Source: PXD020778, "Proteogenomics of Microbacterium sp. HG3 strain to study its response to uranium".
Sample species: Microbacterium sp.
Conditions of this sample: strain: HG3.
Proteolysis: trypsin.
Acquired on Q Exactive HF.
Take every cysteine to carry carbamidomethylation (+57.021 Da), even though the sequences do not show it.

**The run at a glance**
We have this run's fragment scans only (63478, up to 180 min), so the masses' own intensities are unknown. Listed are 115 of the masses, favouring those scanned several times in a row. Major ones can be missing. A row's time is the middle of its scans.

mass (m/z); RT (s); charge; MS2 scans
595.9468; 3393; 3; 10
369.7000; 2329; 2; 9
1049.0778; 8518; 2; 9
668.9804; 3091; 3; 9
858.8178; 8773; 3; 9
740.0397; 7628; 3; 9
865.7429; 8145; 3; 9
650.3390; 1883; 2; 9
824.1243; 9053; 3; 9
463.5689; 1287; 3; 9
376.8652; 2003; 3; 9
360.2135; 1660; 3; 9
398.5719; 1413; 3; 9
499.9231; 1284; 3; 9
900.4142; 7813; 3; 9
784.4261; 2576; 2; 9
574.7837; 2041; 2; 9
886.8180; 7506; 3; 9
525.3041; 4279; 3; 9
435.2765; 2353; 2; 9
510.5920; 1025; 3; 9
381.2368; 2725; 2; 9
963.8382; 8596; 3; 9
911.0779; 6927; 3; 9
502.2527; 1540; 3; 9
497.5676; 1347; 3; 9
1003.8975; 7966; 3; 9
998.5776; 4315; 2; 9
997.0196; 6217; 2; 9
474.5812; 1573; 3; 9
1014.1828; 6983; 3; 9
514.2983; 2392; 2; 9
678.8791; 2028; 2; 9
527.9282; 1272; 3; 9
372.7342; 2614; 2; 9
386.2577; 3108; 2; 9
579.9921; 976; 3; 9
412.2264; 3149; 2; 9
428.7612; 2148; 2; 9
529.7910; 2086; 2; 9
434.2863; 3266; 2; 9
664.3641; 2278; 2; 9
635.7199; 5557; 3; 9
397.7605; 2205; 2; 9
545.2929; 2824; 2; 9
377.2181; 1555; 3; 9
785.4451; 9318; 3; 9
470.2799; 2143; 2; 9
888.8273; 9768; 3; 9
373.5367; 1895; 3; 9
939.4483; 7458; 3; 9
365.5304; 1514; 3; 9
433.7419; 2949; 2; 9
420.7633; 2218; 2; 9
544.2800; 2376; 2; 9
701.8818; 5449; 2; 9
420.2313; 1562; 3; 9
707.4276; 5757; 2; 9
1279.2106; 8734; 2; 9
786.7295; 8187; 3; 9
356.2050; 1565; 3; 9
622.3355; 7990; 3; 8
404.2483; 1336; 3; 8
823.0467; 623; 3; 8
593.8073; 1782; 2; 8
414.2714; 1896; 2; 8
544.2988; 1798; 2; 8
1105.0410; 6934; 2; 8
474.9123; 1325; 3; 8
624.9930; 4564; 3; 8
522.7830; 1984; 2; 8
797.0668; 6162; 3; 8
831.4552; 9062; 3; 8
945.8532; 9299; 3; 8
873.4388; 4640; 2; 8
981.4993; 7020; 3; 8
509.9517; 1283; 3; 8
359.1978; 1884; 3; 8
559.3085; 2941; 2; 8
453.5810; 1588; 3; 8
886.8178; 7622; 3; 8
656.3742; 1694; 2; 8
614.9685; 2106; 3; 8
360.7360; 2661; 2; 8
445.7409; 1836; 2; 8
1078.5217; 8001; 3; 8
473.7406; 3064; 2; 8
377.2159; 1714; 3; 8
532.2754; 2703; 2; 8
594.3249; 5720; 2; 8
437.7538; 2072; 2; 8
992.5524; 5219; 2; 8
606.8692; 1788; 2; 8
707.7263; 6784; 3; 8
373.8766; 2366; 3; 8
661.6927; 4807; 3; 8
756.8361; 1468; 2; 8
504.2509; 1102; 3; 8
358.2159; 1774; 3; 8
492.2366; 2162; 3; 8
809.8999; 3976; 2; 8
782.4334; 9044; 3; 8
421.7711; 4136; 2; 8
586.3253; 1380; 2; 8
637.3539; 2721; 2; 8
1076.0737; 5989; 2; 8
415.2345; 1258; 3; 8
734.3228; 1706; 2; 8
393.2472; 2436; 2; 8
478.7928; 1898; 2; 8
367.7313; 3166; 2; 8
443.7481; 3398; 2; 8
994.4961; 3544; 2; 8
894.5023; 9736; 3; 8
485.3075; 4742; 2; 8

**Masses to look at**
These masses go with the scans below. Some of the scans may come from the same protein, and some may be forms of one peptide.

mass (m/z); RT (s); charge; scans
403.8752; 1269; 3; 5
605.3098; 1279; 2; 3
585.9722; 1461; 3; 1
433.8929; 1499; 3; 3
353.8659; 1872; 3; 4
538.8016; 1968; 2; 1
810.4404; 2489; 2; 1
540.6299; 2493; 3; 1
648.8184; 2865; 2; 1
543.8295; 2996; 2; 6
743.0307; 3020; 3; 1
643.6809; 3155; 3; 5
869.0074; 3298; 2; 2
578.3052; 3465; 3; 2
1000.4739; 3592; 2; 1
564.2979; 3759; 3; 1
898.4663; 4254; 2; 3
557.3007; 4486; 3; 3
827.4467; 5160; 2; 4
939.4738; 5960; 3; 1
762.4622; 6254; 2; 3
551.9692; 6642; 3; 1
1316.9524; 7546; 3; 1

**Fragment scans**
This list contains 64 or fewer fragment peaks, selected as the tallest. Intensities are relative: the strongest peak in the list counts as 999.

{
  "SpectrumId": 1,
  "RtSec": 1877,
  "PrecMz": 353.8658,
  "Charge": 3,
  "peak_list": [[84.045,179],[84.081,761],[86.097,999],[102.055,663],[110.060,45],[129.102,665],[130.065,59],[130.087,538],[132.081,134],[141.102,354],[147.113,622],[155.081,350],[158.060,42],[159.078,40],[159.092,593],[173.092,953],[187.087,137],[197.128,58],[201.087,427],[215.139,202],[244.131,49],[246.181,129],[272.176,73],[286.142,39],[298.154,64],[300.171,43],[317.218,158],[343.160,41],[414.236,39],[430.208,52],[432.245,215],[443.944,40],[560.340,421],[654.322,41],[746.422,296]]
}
Matched peaks: immonium E-H2O = 84.045 | immonium K-NH3 = 84.081 | immonium L/I = 86.097 | immonium E = 102.055 | y1-H2O = 129.102 | y1-NH3 = 130.087 | y1 = 147.113 | immonium W = 159.092 | a2 = 173.092 | b2 = 201.087 | int KD = 244.131 | y2 = 246.181 | int LW-CO = 272.176 | int DAV = 286.142 | int LW = 300.171 | y3 = 317.218 | y4-H2O = 414.236 | int WKD = 430.208 | y4 = 432.245 | y5 = 560.340 | y6 = 746.422
Peptide call: AELWKDAVK
Assignment confidence: high
Alternatives: none
Protein: Fumarate hydratase class II (fumC, A0AAD3X3T4, Microbacterium maritypicum)

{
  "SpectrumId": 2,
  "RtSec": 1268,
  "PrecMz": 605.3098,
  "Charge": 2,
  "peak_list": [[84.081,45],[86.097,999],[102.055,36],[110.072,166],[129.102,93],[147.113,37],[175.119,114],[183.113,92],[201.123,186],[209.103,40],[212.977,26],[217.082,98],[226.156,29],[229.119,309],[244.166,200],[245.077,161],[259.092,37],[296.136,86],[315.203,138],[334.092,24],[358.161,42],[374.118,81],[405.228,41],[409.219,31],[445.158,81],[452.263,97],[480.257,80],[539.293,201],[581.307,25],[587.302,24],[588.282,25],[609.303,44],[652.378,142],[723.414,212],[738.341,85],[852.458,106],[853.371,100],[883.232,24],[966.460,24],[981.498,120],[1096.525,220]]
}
Matched peaks: immonium K-NH3 = 84.081 | immonium L/I = 86.097 | immonium E = 102.055 | immonium H = 110.072 | y1-H2O = 129.102 | y1 = 147.113 | a2 = 201.123 | int HA = 209.103 | int DE-CO = 217.082 | y2-H2O = 226.156 | b2 = 229.119 | y2 = 244.166 | int DE = 245.077 | int EE = 259.092 | int SHA = 296.136 | y3 = 315.203 | b3 = 358.161 | int DEE = 374.118 | int ALSH = 409.219 | int DEEA = 445.158 | y4 = 452.263 | y5 = 539.293 | y6 = 652.378 | y7 = 723.414 | y8 = 852.458 | b9 = 966.460 | y9 = 981.498 | y10 = 1096.525
Peptide call: IDEEALSHAPK
Assignment confidence: high
Alternatives: none

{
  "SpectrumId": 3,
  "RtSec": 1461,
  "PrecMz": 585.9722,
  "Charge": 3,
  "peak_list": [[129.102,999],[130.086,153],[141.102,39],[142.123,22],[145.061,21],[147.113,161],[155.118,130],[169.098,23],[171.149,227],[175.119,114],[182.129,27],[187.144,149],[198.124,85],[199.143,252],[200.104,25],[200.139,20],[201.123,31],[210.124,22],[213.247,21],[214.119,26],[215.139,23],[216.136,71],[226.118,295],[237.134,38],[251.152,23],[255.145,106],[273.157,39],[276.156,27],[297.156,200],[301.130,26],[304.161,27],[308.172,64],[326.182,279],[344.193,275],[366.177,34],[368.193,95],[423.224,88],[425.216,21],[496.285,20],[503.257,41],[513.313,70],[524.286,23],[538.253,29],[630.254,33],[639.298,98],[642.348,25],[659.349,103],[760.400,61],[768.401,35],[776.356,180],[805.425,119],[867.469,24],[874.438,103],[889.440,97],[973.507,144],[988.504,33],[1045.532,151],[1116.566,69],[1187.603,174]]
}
Matched peaks: y1-H2O = 129.102 | y1-NH3 = 130.086 | b2 = 145.061 | y1 = 147.113 | int AAG = 200.104 | b3-H2O = 255.145 | b3 = 273.157 | y2 = 276.156 | int APQ = 297.156 | b4-H2O = 326.182 | b4 = 344.193 | int APQA = 368.193 | y3 = 423.224 | int PQAAG = 425.216 | int PQAAGV = 524.286 | y4 = 538.253 | y5 = 639.298 | b9 = 768.401 | y6 = 776.356 | b10 = 867.469 | y7 = 889.440 | y8 = 988.504 | y9 = 1045.532 | y10 = 1116.566 | y11 = 1187.603
Peptide call: GSKAPQAAGVIHTDFEK
Assignment confidence: high
Alternatives: none
Protein: Ribosome-binding ATPase YchF (ychF, A0AAD3X3V4, Microbacterium maritypicum)

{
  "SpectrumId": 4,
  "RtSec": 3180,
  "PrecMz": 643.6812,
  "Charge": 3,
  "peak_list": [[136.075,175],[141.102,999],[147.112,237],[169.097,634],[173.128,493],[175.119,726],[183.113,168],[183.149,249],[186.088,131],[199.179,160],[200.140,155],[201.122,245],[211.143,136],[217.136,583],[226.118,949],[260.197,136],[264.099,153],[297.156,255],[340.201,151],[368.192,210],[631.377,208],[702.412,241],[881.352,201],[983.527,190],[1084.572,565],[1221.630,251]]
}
Matched peaks: a2 = 141.102 | y1 = 147.112 | b2 = 169.097 | int PQ = 226.118 | y2 = 260.197 | b3 = 297.156 | a4 = 340.201 | b4 = 368.192 | y8 = 983.527 | y9 = 1084.572 | y10 = 1221.630
Peptide call: APQAAGVIHTDFEKGFIK
Assignment confidence: fairly high
Alternatives: none
Protein: Ribosome-binding ATPase YchF (ychF, A0AAD3X3V4, Microbacterium maritypicum)

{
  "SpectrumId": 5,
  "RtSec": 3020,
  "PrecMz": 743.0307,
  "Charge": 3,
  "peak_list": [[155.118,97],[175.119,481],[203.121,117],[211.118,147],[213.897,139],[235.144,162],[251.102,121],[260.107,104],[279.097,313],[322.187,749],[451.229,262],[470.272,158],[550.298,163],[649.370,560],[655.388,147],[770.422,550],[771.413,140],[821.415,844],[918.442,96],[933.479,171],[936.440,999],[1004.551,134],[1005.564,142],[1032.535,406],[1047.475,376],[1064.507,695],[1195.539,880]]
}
Matched peaks: y1 = 175.119 | b2-NH3 = 211.118 | int DY-CO = 251.102 | int MQ = 260.107 | int DY = 279.097 | y2 = 322.187 | y3 = 451.229 | b4 = 470.272 | y4 = 550.298 | y5 = 649.370 | b6 = 655.388 | b7 = 770.422 | y7 = 821.415 | b8 = 933.479 | y8 = 936.440 | y9-NH3 = 1047.475 | y9 = 1064.507 | y10 = 1195.539
Peptide call: ARLEGKDYVMQDGDVVEFR
Assignment confidence: high
Alternatives: none
Protein: Ribosome-binding ATPase YchF (ychF, A0AAD3X3V4, Microbacterium maritypicum)

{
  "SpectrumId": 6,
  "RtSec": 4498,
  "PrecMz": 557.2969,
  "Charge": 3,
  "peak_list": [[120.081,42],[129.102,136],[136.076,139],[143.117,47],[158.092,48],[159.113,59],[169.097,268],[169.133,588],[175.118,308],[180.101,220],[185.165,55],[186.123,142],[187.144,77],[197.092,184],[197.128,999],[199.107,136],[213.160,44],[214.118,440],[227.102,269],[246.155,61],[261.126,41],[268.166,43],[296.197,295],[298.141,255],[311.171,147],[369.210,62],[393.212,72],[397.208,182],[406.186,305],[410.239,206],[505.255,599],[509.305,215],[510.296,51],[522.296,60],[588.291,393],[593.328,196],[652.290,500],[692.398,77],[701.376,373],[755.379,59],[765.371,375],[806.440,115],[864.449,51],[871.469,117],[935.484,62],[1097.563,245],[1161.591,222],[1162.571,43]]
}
Matched peaks: y1-NH3 = 158.092 | int PV-CO = 169.133 | y1 = 175.118 | int VL-CO = 185.165 | a2 = 186.123 | b2-NH3 = 197.092 | int PV = 197.128 | int PE-CO = 199.107 | int VL = 213.160 | b2 = 214.118 | int PE = 227.102 | y2 = 246.155 | int LM(ox) = 261.126 | int PVV = 296.197 | int PEA = 298.141 | b3 = 311.171 | b4-NH3 = 393.212 | int VPEA = 397.208 | y3 = 406.186 | b4 = 410.239 | y4 = 505.255 | b5 = 509.305 | y5-CH4SO = 588.291 | int PVVPEA = 593.328 | y5 = 652.290 | y6-CH4SO = 701.376 | y6 = 765.371 | b8 = 806.440 | y7 = 864.449 | y8 = 935.484
Peptide call: VNPVVPEAVLM(ox)VCAR
Assignment confidence: high
Alternatives: none
Protein: Fumarate hydratase class II (fumC, A0AAD3X3T4, Microbacterium maritypicum)

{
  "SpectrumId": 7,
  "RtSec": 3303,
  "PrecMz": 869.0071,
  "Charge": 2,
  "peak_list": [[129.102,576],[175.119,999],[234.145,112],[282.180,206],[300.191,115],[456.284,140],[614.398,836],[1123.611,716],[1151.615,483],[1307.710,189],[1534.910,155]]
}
Matched peaks: y1 = 175.119 | b3-H2O = 282.180 | b3 = 300.191 | y5 = 614.398 | b11 = 1123.611 | y10-NH3 = 1151.615 | y12-NH3 = 1307.710
Peptide call: ISVIGVGPERDQVIVR
Assignment confidence: low
Alternatives: none

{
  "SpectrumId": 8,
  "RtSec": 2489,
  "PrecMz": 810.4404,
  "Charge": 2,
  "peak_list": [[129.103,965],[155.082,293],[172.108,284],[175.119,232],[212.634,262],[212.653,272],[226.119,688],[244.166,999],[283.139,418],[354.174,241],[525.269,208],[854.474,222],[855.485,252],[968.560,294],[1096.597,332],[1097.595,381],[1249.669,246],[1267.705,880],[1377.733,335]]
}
Matched peaks: y1-H2O = 129.103 | int PG = 155.082 | b3 = 226.119 | y2 = 244.166 | b4 = 283.139 | b5 = 354.174 | int PGAGLE = 525.269 | y7 = 854.474 | y9 = 1096.597 | y9 M+1 = 1097.595 | y11-NH3 = 1249.669 | y13-NH3 = 1377.733
Peptide call: GAPGAGLELVERPEPK
Assignment confidence: fairly high
Alternatives: none

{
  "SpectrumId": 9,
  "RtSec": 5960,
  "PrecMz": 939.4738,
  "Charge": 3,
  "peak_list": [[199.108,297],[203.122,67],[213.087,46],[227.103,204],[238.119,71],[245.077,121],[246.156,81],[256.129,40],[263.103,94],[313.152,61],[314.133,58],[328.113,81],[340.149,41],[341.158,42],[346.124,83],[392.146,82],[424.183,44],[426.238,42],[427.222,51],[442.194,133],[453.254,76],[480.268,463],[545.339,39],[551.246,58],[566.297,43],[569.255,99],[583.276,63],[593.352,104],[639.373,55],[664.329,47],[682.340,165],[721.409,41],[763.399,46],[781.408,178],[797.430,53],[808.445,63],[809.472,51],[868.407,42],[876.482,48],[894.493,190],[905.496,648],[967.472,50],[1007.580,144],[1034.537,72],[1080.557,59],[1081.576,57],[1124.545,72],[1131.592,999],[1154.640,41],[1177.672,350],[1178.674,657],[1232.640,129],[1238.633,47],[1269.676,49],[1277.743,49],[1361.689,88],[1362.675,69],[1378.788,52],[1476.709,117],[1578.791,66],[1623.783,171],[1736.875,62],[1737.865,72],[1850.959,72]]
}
Matched peaks: int PT = 199.108 | int DP = 213.087 | int PE = 227.103 | int DE = 245.077 | y2 = 246.156 | a3 = 256.129 | int FD = 263.103 | int PSQ = 313.152 | int DPT = 314.133 | int DET-H2O = 328.113 | int DET = 346.124 | int FDE = 392.146 | b5-H2O = 424.183 | int PSQL = 426.238 | int PSEI = 427.222 | b5 = 442.194 | y8++ = 453.254 | y4 = 480.268 | y10++ = 566.297 | int PTGPSE = 569.255 | y5 = 593.352 | int PSEIVL = 639.373 | y6 = 721.409 | y7 = 808.445 | b9 = 868.407 | y8 = 905.496 | b10 = 967.472 | y9 = 1034.537 | b11 = 1080.557 | y10 = 1131.592 | y11 = 1232.640 | y12 = 1361.689 | y13 = 1476.709 | y14 = 1623.783 | y15 = 1736.875 | y15 M+1 = 1737.865
Peptide call: ADPTGPSEIVLLFDETPEPSQLPHAR
Assignment confidence: high
Alternatives: none

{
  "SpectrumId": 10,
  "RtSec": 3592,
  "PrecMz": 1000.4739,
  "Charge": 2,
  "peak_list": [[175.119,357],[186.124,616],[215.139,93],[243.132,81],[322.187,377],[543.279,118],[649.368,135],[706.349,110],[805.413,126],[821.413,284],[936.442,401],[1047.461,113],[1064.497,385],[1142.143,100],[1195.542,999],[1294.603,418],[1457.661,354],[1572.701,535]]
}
Compared with scan 5, the neutral mass is about 227.14 Da lighter. Shared peaks include scan 5's y1, y2, y5, y7 and y10. Shifted by that mass: that scan's b4 to 243.132 (b2 here), b7 to 543.279 (b5 here), b8 to 706.349 (b6 here).
Matched peaks: y1 = 175.119 | int GK = 186.124 | a2 = 215.139 | b2 = 243.132 | y2 = 322.187 | b5 = 543.279 | y5 = 649.368 | b6 = 706.349 | b7 = 805.413 | y7 = 821.413 | b8 = 936.442 | b9-NH3 = 1047.461 | b9 = 1064.497 | y10 = 1195.542 | y11 = 1294.603 | y12 = 1457.661 | y13 = 1572.701
Peptide call: LEGKDYVMQDGDVVEFR
Assignment confidence: high
Alternatives: none
Protein: Ribosome-binding ATPase YchF (ychF, A0AAD3X3V4, Microbacterium maritypicum)

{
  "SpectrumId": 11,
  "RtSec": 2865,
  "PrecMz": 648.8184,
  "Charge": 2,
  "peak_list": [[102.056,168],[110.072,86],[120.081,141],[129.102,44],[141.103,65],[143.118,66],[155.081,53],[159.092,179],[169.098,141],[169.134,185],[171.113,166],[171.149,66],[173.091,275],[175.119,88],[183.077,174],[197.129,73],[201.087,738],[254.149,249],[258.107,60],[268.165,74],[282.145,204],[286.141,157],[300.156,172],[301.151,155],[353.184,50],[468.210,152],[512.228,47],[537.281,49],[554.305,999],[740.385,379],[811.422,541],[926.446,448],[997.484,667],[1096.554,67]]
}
Matched peaks: a1 = 102.056 | int AV-CO = 143.118 | immonium W = 159.092 | int AV = 171.113 | a2 = 173.091 | b2-H2O = 183.077 | b2 = 201.087 | int ADA = 258.107 | b3-H2O = 282.145 | int VAD = 286.141 | b3 = 300.156 | y3 = 301.151 | b4-H2O = 353.184 | b5-H2O = 468.210 | y5-NH3 = 537.281 | y5 = 554.305 | y6 = 740.385 | y7 = 811.422 | y8 = 926.446 | y9 = 997.484 | y10 = 1096.554
Peptide call: EAVADAWPRPNA
Assignment confidence: high
Alternatives: none

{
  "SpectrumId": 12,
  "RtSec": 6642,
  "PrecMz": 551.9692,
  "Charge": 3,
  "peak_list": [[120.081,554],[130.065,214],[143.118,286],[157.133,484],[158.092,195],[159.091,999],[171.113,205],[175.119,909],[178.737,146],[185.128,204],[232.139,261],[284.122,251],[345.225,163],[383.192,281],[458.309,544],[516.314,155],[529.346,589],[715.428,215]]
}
Matched peaks: a2 = 143.118 | int AL-CO = 157.133 | y1-NH3 = 158.092 | immonium W = 159.091 | b2 = 171.113 | y1 = 175.119 | int AL = 185.128 | y2 = 232.139 | int APD = 284.122 | y3 = 345.225 | b4 = 383.192 | y4 = 458.309 | y5 = 529.346 | y6 = 715.428
Peptide call: VAPDAVVEASWALLGR
Assignment confidence: high
Alternatives: none

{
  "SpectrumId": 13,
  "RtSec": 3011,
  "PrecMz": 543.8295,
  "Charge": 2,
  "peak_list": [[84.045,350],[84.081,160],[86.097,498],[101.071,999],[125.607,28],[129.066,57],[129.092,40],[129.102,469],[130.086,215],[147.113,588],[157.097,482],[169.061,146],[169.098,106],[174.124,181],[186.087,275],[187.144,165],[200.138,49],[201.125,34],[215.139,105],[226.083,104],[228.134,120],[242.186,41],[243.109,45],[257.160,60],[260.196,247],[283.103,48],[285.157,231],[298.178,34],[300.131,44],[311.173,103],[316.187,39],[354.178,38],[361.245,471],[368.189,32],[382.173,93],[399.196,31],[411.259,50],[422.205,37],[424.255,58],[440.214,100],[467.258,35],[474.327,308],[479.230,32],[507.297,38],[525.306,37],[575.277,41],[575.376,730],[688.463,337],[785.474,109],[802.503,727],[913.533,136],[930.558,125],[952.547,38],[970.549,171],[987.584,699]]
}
Matched peaks: immonium Q-NH3 = 84.045 | immonium K-NH3 = 84.081 | immonium L/I = 86.097 | immonium Q = 101.071 | a2 = 129.102 | y1-NH3 = 130.086 | y1 = 147.113 | b2 = 157.097 | int GQ = 186.087 | int LT-CO = 187.144 | int NL-CO = 200.138 | int LT = 215.139 | int NL = 228.134 | y2-H2O = 242.186 | int QN = 243.109 | a3 = 257.160 | y2 = 260.196 | b3 = 285.157 | int TLT-H2O = 298.178 | int GQN = 300.131 | int TLT = 316.187 | y3 = 361.245 | b4-NH3 = 382.173 | b4 = 399.196 | y4 = 474.327 | y5 = 575.376 | y6 = 688.463 | y7-NH3 = 785.474 | y7 = 802.503 | y8-NH3 = 913.533 | y8 = 930.558 | y9-NH3 = 970.549 | y9 = 987.584
Peptide call: VGQNLTLTLK
Assignment confidence: high
Alternatives: none

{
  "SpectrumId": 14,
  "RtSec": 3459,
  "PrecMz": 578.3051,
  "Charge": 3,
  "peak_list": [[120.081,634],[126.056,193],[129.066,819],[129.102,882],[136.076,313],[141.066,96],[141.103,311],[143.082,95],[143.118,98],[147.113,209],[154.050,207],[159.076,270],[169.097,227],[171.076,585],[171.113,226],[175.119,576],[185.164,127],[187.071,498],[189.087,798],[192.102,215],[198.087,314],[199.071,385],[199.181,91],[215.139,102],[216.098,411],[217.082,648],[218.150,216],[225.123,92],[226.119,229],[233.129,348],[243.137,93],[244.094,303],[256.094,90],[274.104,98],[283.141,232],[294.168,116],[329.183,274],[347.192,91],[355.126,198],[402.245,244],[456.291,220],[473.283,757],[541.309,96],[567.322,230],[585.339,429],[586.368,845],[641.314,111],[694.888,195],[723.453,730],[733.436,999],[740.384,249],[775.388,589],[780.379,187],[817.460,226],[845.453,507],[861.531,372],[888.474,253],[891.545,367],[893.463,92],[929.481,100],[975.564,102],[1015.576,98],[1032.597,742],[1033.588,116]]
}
Matched peaks: immonium F = 120.081 | b2 = 129.066 | y1 = 175.119 | b3-H2O = 198.087 | b3 = 216.098 | int GEG = 244.094 | int SEG-H2O = 256.094 | int SEG = 274.104 | y3 = 402.245 | y4 = 473.283 | y5 = 586.368 | y13++ = 694.888 | y6 = 733.436 | y7 = 861.531 | y9-NH3 = 1015.576 | y9 = 1032.597
Peptide call: GASEGEGLGNKFLANIR
Assignment confidence: high
Alternatives: none
Protein: Ribosome-binding ATPase YchF (ychF, A0AAD3X3V4, Microbacterium maritypicum)

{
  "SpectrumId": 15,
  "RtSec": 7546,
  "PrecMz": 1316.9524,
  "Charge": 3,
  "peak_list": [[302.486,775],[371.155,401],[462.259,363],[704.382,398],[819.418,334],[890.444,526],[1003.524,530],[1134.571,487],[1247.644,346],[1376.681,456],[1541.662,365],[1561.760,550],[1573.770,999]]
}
Matched peaks: int PASD = 371.155 | y4 = 462.259 | y6 = 704.382 | y7 = 819.418 | y8 = 890.444 | y9 = 1003.524 | y10 = 1134.571 | y11 = 1247.644 | y12 = 1376.681 | b15 = 1541.662 | y14 = 1561.760
Peptide call: GFADDDVVHVDGTVNPASDMETINAELMLADLETVDK isolated at M+2
Assignment confidence: fairly high
Alternatives: none
Protein: Ribosome-binding ATPase YchF (ychF, A0AAD3X3V4, Microbacterium maritypicum)

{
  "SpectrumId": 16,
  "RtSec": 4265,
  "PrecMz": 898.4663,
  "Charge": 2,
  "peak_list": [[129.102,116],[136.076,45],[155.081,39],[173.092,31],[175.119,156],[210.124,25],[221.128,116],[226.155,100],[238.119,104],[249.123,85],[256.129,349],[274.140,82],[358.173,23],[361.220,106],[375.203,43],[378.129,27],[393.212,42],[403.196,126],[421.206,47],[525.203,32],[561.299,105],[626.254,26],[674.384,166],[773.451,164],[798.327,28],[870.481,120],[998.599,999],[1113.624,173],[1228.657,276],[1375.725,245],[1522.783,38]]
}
Matched peaks: b2-H2O = 155.081 | b2 = 173.092 | y1 = 175.119 | int TF-CO = 221.128 | int PK = 226.155 | int TF = 249.123 | b3-H2O = 256.129 | b3 = 274.140 | y3 = 361.220 | int FDD = 378.129 | a4 = 393.212 | b4-H2O = 403.196 | b4 = 421.206 | y5 = 561.299 | y6 = 674.384 | y7 = 773.451 | b7 = 798.327 | y9 = 998.599 | y10 = 1113.624 | y11 = 1228.657 | y12 = 1375.725 | y13 = 1522.783
Peptide call: ATTFFDDPKVIAEVSR
Assignment confidence: high
Alternatives: none

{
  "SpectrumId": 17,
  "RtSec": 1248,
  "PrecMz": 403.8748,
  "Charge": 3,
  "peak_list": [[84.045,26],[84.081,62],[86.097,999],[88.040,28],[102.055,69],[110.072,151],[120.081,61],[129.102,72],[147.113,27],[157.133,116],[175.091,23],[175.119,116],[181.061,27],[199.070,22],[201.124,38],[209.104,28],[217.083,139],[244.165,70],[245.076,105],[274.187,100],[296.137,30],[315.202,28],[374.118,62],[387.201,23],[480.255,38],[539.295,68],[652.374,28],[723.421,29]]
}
The same neutral mass as scan 2, in a different charge state and at about the same time. The peaks in common include that scan's y1, y2, y3, y5, y6 and y7.
Matched peaks: immonium E-H2O = 84.045 | immonium K-NH3 = 84.081 | immonium L/I = 86.097 | immonium D = 88.040 | immonium E = 102.055 | immonium H = 110.072 | y1-H2O = 129.102 | y1 = 147.113 | a2 = 201.124 | int HA = 209.104 | int DE-CO = 217.083 | y2 = 244.165 | int DE = 245.076 | int SHA = 296.137 | y3 = 315.202 | int DEE = 374.118 | y5 = 539.295 | y6 = 652.374 | y7 = 723.421
Peptide call: IDEEALSHAPK
Assignment confidence: high
Alternatives: none

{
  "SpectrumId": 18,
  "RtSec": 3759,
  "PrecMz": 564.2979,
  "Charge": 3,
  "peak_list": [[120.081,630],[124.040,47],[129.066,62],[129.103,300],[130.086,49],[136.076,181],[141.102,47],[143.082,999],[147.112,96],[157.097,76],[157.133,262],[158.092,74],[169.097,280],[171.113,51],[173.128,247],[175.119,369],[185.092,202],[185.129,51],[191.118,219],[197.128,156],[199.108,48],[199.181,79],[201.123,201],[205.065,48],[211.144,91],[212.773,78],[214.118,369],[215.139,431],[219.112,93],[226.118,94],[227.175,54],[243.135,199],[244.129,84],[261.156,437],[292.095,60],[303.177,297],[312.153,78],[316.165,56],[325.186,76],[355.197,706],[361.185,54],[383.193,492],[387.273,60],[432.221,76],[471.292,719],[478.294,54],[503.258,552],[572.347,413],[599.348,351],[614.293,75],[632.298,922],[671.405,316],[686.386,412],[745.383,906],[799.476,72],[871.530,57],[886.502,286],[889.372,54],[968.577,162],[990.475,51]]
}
Matched peaks: immonium F = 120.081 | y1-H2O = 129.103 | y1-NH3 = 130.086 | b2 = 143.082 | y1 = 147.112 | b3 = 214.118 | y2-NH3 = 244.129 | y2 = 261.156 | int GM(ox)S = 292.095 | int PLN = 325.186 | b4 = 361.185 | b5 = 432.221 | y4 = 471.292 | y5 = 572.347 | y6 = 671.405 | y8 = 871.530 | b10-H2O = 889.372 | y9 = 968.577
Peptide call: AAAFAGM(ox)SPSIVTPLNK
Assignment confidence: fairly high
Alternatives: none
Protein: Fumarate hydratase class II (fumC, A0AAD3X3T4, Microbacterium maritypicum)

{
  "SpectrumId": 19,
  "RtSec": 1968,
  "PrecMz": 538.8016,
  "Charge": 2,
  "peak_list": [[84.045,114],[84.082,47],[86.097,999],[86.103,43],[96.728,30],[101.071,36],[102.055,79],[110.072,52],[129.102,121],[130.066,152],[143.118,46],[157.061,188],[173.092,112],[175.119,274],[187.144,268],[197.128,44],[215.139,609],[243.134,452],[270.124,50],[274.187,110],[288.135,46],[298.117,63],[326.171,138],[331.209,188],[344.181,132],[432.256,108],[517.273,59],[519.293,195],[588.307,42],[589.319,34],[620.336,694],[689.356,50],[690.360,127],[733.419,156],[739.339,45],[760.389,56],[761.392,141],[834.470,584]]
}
Matched peaks: immonium E-H2O = 84.045 | immonium L/I = 86.097 | immonium E = 102.055 | y1 = 175.119 | a2 = 215.139 | b2 = 243.134 | b3-H2O = 326.171 | b3 = 344.181 | y4 = 432.256 | y5 = 519.293 | y6 = 620.336 | y7 = 733.419 | y8 = 834.470
Peptide call: LETITSGSIR
Assignment confidence: high
Alternatives: none
Probably mixed in: EWATAADGVR/2 at m/z 538.26, with y2 = 274.187 | y3 = 331.209 | y5 = 517.273 | y6 = 588.307 | y7 = 689.356

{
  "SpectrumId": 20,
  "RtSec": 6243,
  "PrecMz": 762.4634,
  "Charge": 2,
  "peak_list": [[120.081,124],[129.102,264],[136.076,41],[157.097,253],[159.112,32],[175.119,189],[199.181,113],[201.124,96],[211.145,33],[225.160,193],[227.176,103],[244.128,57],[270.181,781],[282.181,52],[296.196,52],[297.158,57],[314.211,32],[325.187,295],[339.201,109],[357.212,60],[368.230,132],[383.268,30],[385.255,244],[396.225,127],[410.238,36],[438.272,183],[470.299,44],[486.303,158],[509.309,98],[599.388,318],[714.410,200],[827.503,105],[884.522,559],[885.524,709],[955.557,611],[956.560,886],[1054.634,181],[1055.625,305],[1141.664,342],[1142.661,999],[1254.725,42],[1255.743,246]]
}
Matched peaks: a2 = 129.102 | b2 = 157.097 | y1 = 175.119 | int LL-CO = 199.181 | int LS = 201.124 | int PI = 211.145 | int LL = 227.176 | b3 = 270.181 | y3-NH3 = 368.230 | b4 = 383.268 | y3 = 385.255 | b5 = 470.299 | y4 = 486.303 | y5 = 599.388 | y6 = 714.410 | y7 = 827.503 | y8 = 884.522 | y9 = 955.557 | y10 = 1054.634 | y11 = 1141.664 | y12 = 1254.725
Peptide call: GVLLSVAGIDLTPIR
Assignment confidence: high
Alternatives: none
Protein: Ribosome-binding ATPase YchF (ychF, A0AAD3X3V4, Microbacterium maritypicum)

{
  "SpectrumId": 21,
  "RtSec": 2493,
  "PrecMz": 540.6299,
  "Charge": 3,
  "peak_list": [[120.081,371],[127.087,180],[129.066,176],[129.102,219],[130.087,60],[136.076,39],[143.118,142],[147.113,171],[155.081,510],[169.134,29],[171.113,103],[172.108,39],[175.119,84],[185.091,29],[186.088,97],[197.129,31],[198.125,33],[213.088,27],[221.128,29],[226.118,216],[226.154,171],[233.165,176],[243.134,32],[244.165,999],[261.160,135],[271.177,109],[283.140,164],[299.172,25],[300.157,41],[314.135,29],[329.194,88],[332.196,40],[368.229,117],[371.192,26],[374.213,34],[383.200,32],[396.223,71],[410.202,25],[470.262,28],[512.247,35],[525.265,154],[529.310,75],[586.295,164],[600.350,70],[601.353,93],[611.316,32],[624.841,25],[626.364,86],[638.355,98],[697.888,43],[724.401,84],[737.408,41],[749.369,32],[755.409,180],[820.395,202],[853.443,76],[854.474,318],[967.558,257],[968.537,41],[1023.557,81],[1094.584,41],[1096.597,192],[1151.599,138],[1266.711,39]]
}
The same neutral mass as scan 8, at another charge and at about the same time. Shared peaks include that scan's b3, b4, y2, y7 and y9.
Matched peaks: int PG-CO = 127.087 | b2 = 129.066 | y1-H2O = 129.102 | y1-NH3 = 130.087 | int GL-CO = 143.118 | y1 = 147.113 | int PG = 155.081 | int GL = 171.113 | int GAG = 186.088 | a3 = 198.125 | b3 = 226.118 | y2-H2O = 226.154 | int LE = 243.134 | y2 = 244.165 | b4 = 283.140 | int GAGL = 299.172 | int GLE = 300.157 | int AGLE = 371.192 | int PGAGL = 396.223 | y4 = 470.262 | int ERPE = 512.247 | int PGAGLE = 525.265 | y5 = 626.364 | y13++ = 697.888 | y6 = 755.409 | y7 = 854.474 | y8 = 967.558 | y9 = 1096.597 | y11 = 1266.711
Peptide call: GAPGAGLELVERPEPK
Assignment confidence: high
Alternatives: none
Probably mixed in: IFAYPDAQR/2 at m/z 540.78, with y1 = 175.119 | b2 = 261.160 | b3 = 332.196 | y3 = 374.213 | y5 = 586.295 | y7 = 820.395

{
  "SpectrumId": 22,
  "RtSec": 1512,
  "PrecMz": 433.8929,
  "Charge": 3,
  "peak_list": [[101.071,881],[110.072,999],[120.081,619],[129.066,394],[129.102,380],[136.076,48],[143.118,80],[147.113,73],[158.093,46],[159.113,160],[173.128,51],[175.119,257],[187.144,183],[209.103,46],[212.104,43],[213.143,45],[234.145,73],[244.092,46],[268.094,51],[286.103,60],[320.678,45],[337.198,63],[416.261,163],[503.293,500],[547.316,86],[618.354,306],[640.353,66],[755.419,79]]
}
Matched peaks: a2 = 101.071 | immonium H = 110.072 | b2 = 129.066 | y1-NH3 = 158.093 | y1 = 175.119 | int HA = 209.103 | b3 = 244.092 | y5 = 547.316 | y6 = 618.354 | y7 = 755.419
Peptide call: GADTSLHAITGTR
Assignment confidence: high
Alternatives: none

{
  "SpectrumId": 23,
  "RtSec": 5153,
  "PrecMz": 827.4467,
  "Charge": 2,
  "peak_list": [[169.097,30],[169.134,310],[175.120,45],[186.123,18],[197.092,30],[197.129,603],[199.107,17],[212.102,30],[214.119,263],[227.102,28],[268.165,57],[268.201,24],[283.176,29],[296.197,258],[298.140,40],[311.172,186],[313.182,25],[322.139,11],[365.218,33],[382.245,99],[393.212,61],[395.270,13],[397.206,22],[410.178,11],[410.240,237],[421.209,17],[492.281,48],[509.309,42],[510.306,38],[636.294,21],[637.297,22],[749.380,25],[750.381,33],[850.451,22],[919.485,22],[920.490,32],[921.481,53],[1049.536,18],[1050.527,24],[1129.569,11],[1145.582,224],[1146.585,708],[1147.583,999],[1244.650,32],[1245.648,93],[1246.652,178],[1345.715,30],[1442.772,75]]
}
Compared with scan 6, this peptide measures about 15.99 Da lighter. The peaks in common include that scan's b2, b3, b4, b5 and y1. Moved by the same mass: scan 6's y5 to 636.294, y6 to 749.380, y8 to 919.485.
Matched peaks: y1 = 175.120 | a2 = 186.123 | b2-NH3 = 197.092 | b2 = 214.119 | a3 = 283.176 | int PVV = 296.197 | int PEA = 298.140 | b3 = 311.172 | a4 = 382.245 | b4-NH3 = 393.212 | int VPEA = 397.206 | b4 = 410.240 | b5-NH3 = 492.281 | b5 = 509.309 | y5 = 636.294 | y6 = 749.380 | y8 = 919.485 | y10 = 1145.582 | y11 = 1244.650
Peptide call: VNPVVPEAVLMVCAR
Assignment confidence: high
Alternatives: none
Protein: Fumarate hydratase class II (fumC, A0AAD3X3T4, Microbacterium maritypicum)

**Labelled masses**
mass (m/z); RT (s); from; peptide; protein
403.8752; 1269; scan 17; IDEEALSHAPK; -
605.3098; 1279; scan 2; IDEEALSHAPK; -
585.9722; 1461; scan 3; GSKAPQAAGVIHTDFEK; ychF
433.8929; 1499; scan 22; GADTSLHAITGTR; -
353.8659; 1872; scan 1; AELWKDAVK; fumC
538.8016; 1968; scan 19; LETITSGSIR; -
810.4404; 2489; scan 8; GAPGAGLELVERPEPK; -
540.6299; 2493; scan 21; GAPGAGLELVERPEPK; -
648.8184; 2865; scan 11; EAVADAWPRPNA; -
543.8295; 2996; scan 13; VGQNLTLTLK; -
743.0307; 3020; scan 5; ARLEGKDYVMQDGDVVEFR; ychF
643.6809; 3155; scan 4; APQAAGVIHTDFEKGFIK; ychF
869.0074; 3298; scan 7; ISVIGVGPERDQVIVR (uncertain); -
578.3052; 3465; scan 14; GASEGEGLGNKFLANIR; ychF
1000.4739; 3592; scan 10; LEGKDYVMQDGDVVEFR; ychF
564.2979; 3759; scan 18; AAAFAGM(ox)SPSIVTPLNK; fumC
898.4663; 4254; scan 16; ATTFFDDPKVIAEVSR; -
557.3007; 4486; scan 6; VNPVVPEAVLM(ox)VCAR; fumC
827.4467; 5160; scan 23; VNPVVPEAVLMVCAR; fumC
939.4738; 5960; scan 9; ADPTGPSEIVLLFDETPEPSQLPHAR; -
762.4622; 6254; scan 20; GVLLSVAGIDLTPIR; ychF
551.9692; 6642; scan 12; VAPDAVVEASWALLGR; -
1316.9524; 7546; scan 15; GFADDDVVHVDGTVNPASDMETINAELMLADLETVDK isolated at M+2; ychF

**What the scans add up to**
- Scans 1, 6, 18 and 23: 3 peptides of Fumarate hydratase class II (fumC, A0AAD3X3T4, Microbacterium maritypicum). These scans cover residues 171-179, 321-335 and 394-410 of its 464 residues.
- Scans 3, 4, 5, 10, 14, 15 and 20: 7 peptides of Ribosome-binding ATPase YchF (ychF, A0AAD3X3V4, Microbacterium maritypicum). These scans cover residues 79-95, 106-142, 174-188, 292-312 and 336-354 of its 357 residues.